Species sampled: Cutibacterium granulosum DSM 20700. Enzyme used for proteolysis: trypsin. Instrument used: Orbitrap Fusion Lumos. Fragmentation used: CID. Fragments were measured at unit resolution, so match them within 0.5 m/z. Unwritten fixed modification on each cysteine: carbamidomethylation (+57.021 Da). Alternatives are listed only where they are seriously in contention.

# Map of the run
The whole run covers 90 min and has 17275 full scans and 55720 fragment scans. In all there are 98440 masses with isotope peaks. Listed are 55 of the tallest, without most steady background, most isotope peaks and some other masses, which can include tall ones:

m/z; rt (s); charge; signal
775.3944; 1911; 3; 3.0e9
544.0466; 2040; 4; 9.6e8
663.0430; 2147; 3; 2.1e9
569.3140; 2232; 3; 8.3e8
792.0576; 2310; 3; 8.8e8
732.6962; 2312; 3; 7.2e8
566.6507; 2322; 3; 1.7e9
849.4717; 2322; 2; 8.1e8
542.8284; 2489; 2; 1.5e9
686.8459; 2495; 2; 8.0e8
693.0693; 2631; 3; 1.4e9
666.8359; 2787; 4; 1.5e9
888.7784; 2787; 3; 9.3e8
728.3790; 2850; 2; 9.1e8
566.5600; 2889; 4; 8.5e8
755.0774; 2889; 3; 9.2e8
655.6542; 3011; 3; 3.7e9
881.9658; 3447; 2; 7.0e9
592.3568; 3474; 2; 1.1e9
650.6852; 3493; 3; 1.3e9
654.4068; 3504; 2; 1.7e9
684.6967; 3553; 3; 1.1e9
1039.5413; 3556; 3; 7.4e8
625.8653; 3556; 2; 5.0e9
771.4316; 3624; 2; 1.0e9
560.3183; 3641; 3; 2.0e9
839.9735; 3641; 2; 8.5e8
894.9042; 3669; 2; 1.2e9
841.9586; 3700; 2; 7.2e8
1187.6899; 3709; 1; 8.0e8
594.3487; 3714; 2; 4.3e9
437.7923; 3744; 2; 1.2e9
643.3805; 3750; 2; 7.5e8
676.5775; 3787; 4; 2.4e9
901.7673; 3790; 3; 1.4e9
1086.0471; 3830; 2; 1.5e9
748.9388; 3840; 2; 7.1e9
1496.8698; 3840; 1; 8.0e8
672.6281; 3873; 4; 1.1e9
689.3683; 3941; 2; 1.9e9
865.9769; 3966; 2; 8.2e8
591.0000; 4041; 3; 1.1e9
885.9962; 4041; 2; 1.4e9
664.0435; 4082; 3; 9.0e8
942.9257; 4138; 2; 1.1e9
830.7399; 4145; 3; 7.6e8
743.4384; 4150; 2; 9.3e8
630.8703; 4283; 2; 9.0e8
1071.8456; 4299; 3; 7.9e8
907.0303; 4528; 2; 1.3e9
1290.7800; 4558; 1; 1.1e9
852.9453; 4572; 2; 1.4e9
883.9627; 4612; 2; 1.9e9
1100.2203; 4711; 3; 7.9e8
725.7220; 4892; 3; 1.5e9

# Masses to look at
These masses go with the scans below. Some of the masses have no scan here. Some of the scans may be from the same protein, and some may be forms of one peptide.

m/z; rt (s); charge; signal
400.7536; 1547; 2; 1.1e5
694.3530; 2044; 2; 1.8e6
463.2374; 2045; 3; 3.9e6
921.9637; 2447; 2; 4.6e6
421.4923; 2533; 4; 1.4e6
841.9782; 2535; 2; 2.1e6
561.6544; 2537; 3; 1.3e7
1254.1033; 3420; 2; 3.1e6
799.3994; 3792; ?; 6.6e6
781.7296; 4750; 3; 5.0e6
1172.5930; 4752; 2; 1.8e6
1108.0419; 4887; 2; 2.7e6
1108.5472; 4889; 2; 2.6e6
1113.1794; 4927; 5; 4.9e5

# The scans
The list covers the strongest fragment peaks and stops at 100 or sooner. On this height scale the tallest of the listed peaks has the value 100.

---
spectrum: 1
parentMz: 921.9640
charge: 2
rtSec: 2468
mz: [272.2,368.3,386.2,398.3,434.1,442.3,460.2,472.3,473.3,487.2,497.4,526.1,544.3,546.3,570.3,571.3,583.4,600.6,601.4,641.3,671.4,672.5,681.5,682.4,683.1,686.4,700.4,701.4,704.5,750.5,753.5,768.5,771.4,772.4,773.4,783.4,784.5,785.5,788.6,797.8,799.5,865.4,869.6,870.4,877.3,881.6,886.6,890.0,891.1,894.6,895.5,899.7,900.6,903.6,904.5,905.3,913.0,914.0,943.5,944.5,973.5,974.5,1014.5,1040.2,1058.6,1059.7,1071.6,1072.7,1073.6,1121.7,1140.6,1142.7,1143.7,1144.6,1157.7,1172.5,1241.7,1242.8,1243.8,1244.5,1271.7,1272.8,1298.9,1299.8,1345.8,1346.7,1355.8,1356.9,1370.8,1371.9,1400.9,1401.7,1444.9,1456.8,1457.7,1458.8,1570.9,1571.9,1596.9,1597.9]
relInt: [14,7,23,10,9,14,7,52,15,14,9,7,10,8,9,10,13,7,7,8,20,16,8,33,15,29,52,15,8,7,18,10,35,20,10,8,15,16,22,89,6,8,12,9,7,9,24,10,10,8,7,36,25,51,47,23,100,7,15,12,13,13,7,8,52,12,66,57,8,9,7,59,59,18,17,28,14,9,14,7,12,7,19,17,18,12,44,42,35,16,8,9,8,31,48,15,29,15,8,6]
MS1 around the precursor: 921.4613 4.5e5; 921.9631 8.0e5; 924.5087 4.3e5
Matched peaks: 272.2: y2 +PR, 442.3: y4 +GL, 671.4: y6 +TQ, 784.5: y7 +I, 899.7: y8 +D, 1014.5: y9 +D, 1071.6: y10 +G, 1142.7: y11 +A, 1241.7: y12 +V, 1298.9: y13 +G, 1355.8: y14 +G, 1456.8: y15 +T, 797.8: y16^2 +H, 386.2: b3 +TFH, 487.2: b4 +T, 544.3: b5 +G, 601.4: b6 +G, 700.4: b7 +V, 771.4: b8 +A, 943.5: b10 +GD, 472.3: b10^2, 1058.6: b11 +D, 1457.7: b15, 1570.9: b16 +L, 583.4: b6-18, 682.4: b7-18, 753.5: b8-18, 701.4: b7 13C, 772.4: b8 13C, 900.6: y8 13C, 1059.7: b11 13C, 1242.8: y12 13C, 1299.8: y13 13C, 1356.9: y14 13C, 1458.8: b15 13C, 1571.9: b16 13C
Leading candidate: TFHTGGVAGDDITQGLPR at M+1
Match probability: 90%

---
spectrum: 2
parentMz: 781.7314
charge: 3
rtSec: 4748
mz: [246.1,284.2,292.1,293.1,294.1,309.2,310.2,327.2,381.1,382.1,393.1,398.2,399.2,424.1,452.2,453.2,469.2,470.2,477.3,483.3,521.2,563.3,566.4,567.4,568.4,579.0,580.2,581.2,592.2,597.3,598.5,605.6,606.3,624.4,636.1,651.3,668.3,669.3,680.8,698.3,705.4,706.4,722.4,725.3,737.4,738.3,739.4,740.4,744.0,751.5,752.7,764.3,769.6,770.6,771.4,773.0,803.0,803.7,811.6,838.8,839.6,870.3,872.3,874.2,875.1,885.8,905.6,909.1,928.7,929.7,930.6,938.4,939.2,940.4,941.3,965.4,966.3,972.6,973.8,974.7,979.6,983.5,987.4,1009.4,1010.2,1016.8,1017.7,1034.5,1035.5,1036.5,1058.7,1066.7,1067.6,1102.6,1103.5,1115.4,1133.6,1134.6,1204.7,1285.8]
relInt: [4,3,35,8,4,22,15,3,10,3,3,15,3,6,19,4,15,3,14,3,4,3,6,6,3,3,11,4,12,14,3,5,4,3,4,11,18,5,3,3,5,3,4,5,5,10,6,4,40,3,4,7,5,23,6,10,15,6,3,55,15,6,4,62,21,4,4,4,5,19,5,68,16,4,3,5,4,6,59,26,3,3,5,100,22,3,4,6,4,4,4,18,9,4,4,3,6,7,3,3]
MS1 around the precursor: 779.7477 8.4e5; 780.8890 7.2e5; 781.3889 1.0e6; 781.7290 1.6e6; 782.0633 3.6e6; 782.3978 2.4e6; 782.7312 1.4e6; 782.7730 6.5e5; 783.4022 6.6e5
Matched peaks: 477.3: y4, 592.2: y5 +D, 705.4: y6 +L, 905.6: y8 +EA, 1034.5: y9 +E, 1133.6: y10 +V, 680.8: y12^2 +NI, 737.4: y13^2 +L, 803.0: y14^2 +M, 838.8: y15^2 +A, 874.2: y16^2 +A, 938.4: y17^2 +Q, 973.8: y18^2 +A, 1009.4: y19^2 +A, 1066.7: y20^2 +D, 744.0: y21^3 +P, 327.2: b3 +NPD, 398.2: b4 +A, 469.2: b5 +A, 597.3: b6 +Q, 668.3: b7 +A, 870.3: b9 +AM, 983.5: b10 +L, 309.2: b3-18, 381.1: b4-17, 452.2: b5-17, 580.2: b6-17, 651.3: b7-17, 382.1: b4-17 13C, 399.2: b4 13C, 453.2: b5-17 13C, 470.2: b5 13C, 581.2: b6-17 13C, 669.3: b7 13C, 1035.5: y9 13C
Leading candidate: NPDAAQAAMLNIVEEALDAMKK
Match probability: 99%

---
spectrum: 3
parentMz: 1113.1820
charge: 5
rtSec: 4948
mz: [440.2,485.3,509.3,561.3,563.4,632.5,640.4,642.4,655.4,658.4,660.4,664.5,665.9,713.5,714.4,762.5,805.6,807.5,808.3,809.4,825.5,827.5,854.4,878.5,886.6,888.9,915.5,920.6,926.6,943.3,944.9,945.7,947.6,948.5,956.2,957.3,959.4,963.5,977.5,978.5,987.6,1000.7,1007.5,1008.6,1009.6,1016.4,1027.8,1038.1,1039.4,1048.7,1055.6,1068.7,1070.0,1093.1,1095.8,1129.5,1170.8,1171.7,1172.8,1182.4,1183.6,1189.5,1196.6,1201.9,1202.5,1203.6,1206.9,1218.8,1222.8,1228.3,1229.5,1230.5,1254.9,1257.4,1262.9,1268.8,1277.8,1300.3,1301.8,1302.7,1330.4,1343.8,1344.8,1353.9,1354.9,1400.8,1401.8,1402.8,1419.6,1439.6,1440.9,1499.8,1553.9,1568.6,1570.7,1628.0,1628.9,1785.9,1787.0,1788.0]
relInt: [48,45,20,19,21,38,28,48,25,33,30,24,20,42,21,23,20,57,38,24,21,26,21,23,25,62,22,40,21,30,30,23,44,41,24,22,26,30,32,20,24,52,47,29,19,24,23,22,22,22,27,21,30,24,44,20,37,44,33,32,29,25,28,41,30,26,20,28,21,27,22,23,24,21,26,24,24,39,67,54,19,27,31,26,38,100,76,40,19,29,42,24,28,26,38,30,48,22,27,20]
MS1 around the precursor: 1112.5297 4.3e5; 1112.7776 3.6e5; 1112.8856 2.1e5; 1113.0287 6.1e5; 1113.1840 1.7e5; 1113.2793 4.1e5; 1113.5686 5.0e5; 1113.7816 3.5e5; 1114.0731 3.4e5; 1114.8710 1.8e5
Matched peaks: none made
Leading candidate: unassigned

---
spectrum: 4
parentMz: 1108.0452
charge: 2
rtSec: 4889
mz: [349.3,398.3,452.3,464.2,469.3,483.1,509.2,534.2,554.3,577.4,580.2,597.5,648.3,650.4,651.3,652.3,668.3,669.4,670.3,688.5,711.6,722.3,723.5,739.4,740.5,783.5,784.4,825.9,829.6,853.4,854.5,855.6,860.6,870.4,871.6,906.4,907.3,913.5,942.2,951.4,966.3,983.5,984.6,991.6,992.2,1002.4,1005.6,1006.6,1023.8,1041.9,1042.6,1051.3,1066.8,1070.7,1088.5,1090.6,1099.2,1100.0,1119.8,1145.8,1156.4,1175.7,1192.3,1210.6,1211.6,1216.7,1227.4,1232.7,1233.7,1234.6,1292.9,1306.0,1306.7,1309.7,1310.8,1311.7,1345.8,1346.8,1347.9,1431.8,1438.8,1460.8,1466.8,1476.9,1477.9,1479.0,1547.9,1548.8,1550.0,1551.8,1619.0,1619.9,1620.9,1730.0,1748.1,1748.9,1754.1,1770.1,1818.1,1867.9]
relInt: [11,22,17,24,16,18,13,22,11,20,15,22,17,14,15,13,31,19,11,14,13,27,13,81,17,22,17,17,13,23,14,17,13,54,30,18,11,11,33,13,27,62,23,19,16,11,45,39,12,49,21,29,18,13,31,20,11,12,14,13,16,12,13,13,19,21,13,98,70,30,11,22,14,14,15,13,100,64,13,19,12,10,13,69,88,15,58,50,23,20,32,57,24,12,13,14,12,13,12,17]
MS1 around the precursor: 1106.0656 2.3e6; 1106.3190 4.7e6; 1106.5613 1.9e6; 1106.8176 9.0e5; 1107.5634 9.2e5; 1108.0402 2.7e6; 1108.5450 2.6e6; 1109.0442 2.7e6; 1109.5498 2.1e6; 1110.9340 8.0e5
Compared with scan 2, this peptide measures about 128.10 Da lighter. Shared peaks include that scan's b4, b5, b6, b7, b9 and b10. Moved by the same mass: that scan's y4 to 349.3 (y3 here), y5 to 464.2 (y4 here), y6 to 577.4 (y5 here), y9 to 906.4 (y8 here), y10 to 1005.6 (y9 here).
Matched peaks: 349.3: y3 +AMK, 464.2: y4 +D, 577.4: y5 +L, 906.4: y8 +EEA, 1005.6: y9 +V, 1232.7: y11 +NI, 1345.8: y12 +L, 1476.9: y13 +M, 1547.9: y14 +A, 1619.0: y15 +A, 1818.1: y17 +AQ, 1051.3: y20^2 +PDA, 398.3: b4, 469.3: b5 +A, 597.5: b6 +Q, 668.3: b7 +A, 739.4: b8 +A, 870.4: b9 +M, 983.5: b10 +L, 1210.6: b12 +NI, 1309.7: b13 +V, 1438.8: b14 +E, 452.3: b5-17, 580.2: b6-17, 650.4: b7-18, 651.3: b7-17, 722.3: b8-17, 853.4: b9-17, 1099.2: parent-18^2, 723.5: b8-17 13C, 740.5: b8 13C, 854.5: b9-17 13C, 871.6: b9 13C, 907.3: y8 13C, 984.6: b10 13C, 1233.7: y11 13C, 1346.8: y12 13C, 1548.8: y14 13C
Leading candidate: NPDAAQAAMLNIVEEALDAMK
Match probability: 99%

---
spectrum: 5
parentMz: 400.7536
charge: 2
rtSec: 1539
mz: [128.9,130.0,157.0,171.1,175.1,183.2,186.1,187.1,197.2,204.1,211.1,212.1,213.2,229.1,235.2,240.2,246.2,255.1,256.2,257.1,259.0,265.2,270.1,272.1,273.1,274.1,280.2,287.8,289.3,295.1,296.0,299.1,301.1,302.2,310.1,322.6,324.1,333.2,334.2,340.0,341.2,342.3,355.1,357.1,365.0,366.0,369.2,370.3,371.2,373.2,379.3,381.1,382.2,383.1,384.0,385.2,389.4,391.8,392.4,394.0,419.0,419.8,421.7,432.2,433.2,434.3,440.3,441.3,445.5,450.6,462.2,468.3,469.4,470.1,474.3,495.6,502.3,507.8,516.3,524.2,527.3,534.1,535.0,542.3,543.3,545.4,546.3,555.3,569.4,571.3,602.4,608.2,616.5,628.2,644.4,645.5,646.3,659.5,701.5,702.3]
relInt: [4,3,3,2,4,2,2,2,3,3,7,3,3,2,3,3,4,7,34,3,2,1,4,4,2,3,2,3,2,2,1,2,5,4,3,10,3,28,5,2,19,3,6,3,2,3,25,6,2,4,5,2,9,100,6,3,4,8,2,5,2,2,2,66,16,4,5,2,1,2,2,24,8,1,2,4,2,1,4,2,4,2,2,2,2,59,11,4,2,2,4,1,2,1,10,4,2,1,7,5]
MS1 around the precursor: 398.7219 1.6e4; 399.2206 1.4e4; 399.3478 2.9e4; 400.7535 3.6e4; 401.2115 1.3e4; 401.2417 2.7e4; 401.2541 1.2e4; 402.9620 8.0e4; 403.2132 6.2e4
Matched peaks: 175.1: y1 +R, 333.2: y3 +SA, 432.2: y4 +V, 545.4: y5 +L, 644.4: y6 +V, 322.6: y6^2, 701.5: y7 +G, 256.2: b3 +VGV, 369.2: b4 +L, 468.3: b5 +V, 555.3: b6 +S, 341.2: a4, 391.8: parent-18^2, 370.3: b4 13C, 433.2: y4 13C, 469.4: b5 13C, 546.3: y5 13C, 645.5: y6 13C
Leading candidate: VGVLVSAR
Match probability: 99%

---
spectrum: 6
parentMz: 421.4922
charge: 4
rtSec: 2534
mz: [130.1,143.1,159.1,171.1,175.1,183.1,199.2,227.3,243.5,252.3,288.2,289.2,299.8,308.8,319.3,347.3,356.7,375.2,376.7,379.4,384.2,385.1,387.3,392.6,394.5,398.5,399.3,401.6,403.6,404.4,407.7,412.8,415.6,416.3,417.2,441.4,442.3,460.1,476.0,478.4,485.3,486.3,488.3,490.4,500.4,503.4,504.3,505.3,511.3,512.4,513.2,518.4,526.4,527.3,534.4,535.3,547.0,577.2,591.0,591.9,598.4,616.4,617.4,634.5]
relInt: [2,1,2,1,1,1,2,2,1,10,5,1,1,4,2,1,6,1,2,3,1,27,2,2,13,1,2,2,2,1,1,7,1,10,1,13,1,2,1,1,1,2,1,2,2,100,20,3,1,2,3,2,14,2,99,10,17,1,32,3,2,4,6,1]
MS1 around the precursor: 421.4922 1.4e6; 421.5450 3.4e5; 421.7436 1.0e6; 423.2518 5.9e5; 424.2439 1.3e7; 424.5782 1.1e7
Matched peaks: 288.2: y2 +LR, 416.3: y3 +Q, 503.4: y4 +S, 252.3: y4^2, 616.4: y5 +I, 308.8: y5^2, 441.4: b7^2, 534.4: b8^2 +W, 591.0: b9^2 +I, 394.5: b9^3, 486.3: y4-17, 598.4: y5-18, 417.2: y3 13C, 504.3: y4 13C
Leading candidate: RRPQTLEWISQLR
Match probability: 99%

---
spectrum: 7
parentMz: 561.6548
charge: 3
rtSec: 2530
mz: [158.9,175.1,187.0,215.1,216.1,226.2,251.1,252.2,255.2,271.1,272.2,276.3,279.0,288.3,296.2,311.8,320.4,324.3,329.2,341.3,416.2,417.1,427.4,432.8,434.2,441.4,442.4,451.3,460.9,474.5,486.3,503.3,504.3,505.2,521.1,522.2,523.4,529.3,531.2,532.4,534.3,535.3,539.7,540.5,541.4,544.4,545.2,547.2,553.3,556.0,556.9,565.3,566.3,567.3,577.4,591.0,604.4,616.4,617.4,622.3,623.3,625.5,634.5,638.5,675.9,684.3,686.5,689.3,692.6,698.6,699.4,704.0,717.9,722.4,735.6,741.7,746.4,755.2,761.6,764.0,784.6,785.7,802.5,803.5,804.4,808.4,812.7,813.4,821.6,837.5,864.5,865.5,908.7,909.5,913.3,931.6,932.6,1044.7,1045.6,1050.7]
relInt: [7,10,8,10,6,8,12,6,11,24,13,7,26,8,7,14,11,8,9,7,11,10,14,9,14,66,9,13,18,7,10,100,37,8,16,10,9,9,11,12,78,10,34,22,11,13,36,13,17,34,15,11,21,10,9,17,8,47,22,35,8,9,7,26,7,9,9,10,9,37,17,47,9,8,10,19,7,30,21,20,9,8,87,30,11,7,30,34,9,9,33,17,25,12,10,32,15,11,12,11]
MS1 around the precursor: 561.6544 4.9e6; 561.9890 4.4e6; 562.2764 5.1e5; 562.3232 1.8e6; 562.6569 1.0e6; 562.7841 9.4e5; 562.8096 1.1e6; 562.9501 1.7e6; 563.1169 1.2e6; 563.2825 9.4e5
The same neutral mass as scan 6, at another charge and at about the same time. Shared peaks include that scan's b7^2, b8^2, b9^2, y2, y3, y4 and y5.
Matched peaks: 175.1: y1 +R, 288.3: y2 +L, 416.2: y3 +Q, 503.3: y4 +S, 616.4: y5 +I, 802.5: y6 +W, 931.6: y7 +E, 1044.7: y8 +L, 764.0: y12^2, 320.4: b5^2, 441.4: b7^2 +LE, 534.3: b8^2 +W, 591.0: b9^2 +I, 634.5: b10^2 +S, 698.6: b11^2 +Q, 755.2: b12^2 +L, 486.3: y4-17, 296.2: b2-17, 622.3: b5-17, 556.0: parent-18^3, 158.9: imm W, 504.3: y4 13C, 617.4: y5 13C, 623.3: b5-17 13C, 803.5: y6 13C, 932.6: y7 13C
Leading candidate: RRPQTLEWISQLR
Match probability: 99%

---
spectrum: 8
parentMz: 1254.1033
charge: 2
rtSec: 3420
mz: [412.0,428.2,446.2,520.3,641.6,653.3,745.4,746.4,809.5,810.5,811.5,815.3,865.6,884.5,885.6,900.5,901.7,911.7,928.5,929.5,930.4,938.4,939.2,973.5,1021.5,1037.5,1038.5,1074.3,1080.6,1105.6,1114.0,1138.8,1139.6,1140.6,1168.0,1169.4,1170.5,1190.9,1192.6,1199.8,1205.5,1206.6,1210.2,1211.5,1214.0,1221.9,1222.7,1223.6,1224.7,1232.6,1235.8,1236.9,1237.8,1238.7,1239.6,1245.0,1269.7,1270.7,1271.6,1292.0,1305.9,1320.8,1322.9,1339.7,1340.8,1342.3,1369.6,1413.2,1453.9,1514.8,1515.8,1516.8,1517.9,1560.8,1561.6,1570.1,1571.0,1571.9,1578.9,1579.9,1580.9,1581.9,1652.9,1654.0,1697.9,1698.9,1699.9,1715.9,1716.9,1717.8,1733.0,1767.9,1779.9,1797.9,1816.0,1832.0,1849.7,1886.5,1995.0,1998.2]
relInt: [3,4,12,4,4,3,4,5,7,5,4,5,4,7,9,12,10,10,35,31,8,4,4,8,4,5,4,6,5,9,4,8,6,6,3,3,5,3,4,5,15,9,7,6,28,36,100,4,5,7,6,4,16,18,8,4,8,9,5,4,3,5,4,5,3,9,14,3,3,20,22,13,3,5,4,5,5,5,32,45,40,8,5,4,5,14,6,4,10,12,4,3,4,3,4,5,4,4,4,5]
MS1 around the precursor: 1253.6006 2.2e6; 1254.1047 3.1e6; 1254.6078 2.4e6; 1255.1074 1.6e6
Matched peaks: none made
Leading candidate: unknown

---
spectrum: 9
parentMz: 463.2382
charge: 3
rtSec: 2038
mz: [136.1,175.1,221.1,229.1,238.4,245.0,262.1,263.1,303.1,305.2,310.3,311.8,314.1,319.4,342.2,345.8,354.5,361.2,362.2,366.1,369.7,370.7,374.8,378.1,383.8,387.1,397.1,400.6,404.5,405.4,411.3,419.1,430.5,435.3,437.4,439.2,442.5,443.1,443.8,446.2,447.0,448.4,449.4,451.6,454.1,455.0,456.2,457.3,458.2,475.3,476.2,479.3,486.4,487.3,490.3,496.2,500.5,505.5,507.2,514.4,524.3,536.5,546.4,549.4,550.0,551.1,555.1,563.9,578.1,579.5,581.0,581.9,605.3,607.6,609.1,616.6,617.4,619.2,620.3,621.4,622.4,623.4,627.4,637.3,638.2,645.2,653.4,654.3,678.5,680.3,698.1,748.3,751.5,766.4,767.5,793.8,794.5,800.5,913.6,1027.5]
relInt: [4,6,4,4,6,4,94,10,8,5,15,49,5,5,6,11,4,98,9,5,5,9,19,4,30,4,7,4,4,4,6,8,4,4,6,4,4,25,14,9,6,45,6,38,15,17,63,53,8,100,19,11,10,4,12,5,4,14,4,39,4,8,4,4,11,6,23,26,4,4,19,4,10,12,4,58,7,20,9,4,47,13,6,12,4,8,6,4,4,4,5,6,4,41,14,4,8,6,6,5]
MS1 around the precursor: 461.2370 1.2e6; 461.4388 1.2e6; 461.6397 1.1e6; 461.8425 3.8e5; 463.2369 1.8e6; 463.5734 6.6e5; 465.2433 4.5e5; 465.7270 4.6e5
Matched peaks: 175.1: y1 +R, 262.1: y2 +S, 361.2: y3 +V, 475.3: y4 +N, 622.4: y5 +F, 311.8: y5^2, 751.5: y6 +E, 229.1: b2 +LD, 366.1: b3 +H, 479.3: b4 +I, 637.3: b6 +GT, 766.4: b7 +E, 383.8: b7^2, 913.6: b8 +F, 1027.5: b9 +N, 514.4: b9^2, 563.9: b10^2 +V, 607.6: b11^2 +S, 605.3: y5-17, 310.3: b6-18^2, 748.3: b7-18, 374.8: b7-18^2, 448.4: b8-18^2, 362.2: y3 13C, 476.2: y4 13C, 623.4: y5 13C, 638.2: b6 13C, 767.5: b7 13C
Leading candidate: LDHIGTEFNVSR
Match probability: 99%

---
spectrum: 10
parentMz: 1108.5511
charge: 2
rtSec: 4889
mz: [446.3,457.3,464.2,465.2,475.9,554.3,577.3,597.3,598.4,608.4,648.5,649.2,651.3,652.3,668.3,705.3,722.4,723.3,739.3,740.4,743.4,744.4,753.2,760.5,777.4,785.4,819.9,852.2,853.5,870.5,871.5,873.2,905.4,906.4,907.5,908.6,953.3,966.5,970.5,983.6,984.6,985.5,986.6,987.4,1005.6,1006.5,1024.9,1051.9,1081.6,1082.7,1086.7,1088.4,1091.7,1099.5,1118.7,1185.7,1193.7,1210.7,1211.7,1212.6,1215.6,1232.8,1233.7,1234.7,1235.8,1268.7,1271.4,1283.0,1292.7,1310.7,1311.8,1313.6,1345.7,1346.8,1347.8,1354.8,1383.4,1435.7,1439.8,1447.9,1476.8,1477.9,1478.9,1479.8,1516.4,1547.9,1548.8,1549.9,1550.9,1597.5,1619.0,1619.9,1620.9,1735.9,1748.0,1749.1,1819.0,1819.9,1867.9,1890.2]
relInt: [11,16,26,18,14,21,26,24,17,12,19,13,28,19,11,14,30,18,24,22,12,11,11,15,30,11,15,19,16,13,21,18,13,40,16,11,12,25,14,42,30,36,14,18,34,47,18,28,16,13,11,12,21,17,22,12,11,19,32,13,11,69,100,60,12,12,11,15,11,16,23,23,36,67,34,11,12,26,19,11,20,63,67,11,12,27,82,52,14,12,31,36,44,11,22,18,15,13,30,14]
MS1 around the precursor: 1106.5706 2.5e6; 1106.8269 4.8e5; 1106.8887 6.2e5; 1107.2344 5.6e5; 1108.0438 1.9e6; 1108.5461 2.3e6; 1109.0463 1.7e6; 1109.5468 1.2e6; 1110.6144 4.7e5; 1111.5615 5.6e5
Against scan 4, the neutral mass is about 1.01 Da heavier. The peaks in common include that scan's b7, b8, b9, b10, y4, y5, y8 and y9.
Matched peaks: 464.2: y4, 577.3: y5 +L, 648.5: y6 +A, 777.4: y7 +E, 906.4: y8 +E, 1005.6: y9 +V, 1118.7: y10 +I, 1233.7: y11 +N(+0.98), 1346.8: y12 +L, 1477.9: y13 +M, 1548.8: y14 +A, 1619.9: y15 +A, 1748.0: y16 +Q, 1819.0: y17 +A, 1890.2: y18 +A, 1051.9: y20^2 +PD, 597.3: b6, 668.3: b7 +A, 739.3: b8 +A, 870.5: b9 +M, 983.6: b10 +L, 1211.7: b12 +N(+0.98)I, 1310.7: b13 +V, 1439.8: b14 +E, 1867.9: b18, 446.3: y4-18, 760.5: y7-17, 1215.6: y11-18, 651.3: b7-17, 722.4: b8-17, 853.5: b9-17, 966.5: b10-17, 1081.6: b11-17, 1193.7: b12-18, 1292.7: b13-18, 1735.9: b17-17, 1099.5: parent-18^2, 723.3: b8-17 13C, 907.5: y8 13C, 984.6: b10 13C, 1082.7: b11-17 13C, 1212.6: b12 13C, 1234.7: y11 13C, 1347.8: y12 13C, 1478.9: y13 13C, 1549.9: y14 13C, 1620.9: y15 13C, 1749.1: y16 13C, 1819.9: y17 13C
Leading candidate: NPDAAQAAMLN(+0.98)IVEEALDAMK
Match probability: 85%

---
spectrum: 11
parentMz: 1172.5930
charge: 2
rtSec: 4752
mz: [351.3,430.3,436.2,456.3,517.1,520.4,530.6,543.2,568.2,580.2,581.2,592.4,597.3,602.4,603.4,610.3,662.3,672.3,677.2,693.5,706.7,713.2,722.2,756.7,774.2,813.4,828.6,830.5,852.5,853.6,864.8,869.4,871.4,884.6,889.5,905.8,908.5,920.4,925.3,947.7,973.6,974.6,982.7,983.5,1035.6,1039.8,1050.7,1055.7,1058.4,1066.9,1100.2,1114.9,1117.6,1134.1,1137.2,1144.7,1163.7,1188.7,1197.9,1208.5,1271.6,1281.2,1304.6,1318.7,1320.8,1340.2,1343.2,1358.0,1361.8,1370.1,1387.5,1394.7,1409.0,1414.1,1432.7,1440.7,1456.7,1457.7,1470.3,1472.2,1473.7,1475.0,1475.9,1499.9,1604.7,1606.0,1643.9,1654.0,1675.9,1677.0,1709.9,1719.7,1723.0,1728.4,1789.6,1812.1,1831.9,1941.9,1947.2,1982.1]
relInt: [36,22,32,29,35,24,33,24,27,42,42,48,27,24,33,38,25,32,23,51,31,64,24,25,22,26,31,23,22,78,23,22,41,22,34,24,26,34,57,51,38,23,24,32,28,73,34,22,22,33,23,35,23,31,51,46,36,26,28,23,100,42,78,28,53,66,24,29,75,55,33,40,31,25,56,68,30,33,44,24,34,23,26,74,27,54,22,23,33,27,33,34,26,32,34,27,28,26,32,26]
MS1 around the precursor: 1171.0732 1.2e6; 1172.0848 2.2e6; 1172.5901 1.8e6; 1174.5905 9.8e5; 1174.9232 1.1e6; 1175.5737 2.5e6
Matched peaks: 592.4: y5, 1473.7: y13, 1604.7: y14 +M, 1675.9: y15 +A, 973.6: y18^2 +AQA, 597.3: b6, 983.5: b10, 1456.7: y13-17, 580.2: b6-17, 722.2: b8-17, 852.5: b9-18, 1457.7: y13-17 13C, 1677.0: y15 13C
Leading candidate: NPDAAQAAMLNIVEEALDAMKK at M+1
Match probability: 75%

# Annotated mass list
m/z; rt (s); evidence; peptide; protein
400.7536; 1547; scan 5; VGVLVSAR; GntR family transcriptional regulator (U1F9X6)
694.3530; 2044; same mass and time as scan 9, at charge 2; LDHIGTEFNVSR; GntR family transcriptional regulator (U1F9X6)
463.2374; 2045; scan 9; LDHIGTEFNVSR; GntR family transcriptional regulator (U1F9X6)
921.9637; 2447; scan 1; TFHTGGVAGDDITQGLPR at M+1; rpoC
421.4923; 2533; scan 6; RRPQTLEWISQLR; GntR family transcriptional regulator (U1F9X6)
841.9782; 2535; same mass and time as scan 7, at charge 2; RRPQTLEWISQLR; GntR family transcriptional regulator (U1F9X6)
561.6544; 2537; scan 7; RRPQTLEWISQLR; GntR family transcriptional regulator (U1F9X6)
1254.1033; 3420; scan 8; unassigned; -
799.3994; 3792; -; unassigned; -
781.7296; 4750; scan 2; NPDAAQAAMLNIVEEALDAMKK; GntR family transcriptional regulator (U1F9X6)
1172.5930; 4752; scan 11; NPDAAQAAMLNIVEEALDAMKK at M+1 (uncertain); GntR family transcriptional regulator (U1F9X6), if the peptide is right
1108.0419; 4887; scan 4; NPDAAQAAMLNIVEEALDAMK; GntR family transcriptional regulator (U1F9X6)
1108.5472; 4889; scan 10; NPDAAQAAMLN(+0.98)IVEEALDAMK; GntR family transcriptional regulator (U1F9X6)
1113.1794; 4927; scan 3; unassigned; -

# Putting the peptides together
- Scans 2, 4, 5, 6, 7, 9 and 10: 5 peptides of GntR family transcriptional regulator (H641_07317, U1F9X6). These scans cover residues 40-51, 73-80, 99-111 and 214-235 of its 244 residues. Scan 11 may belong here too.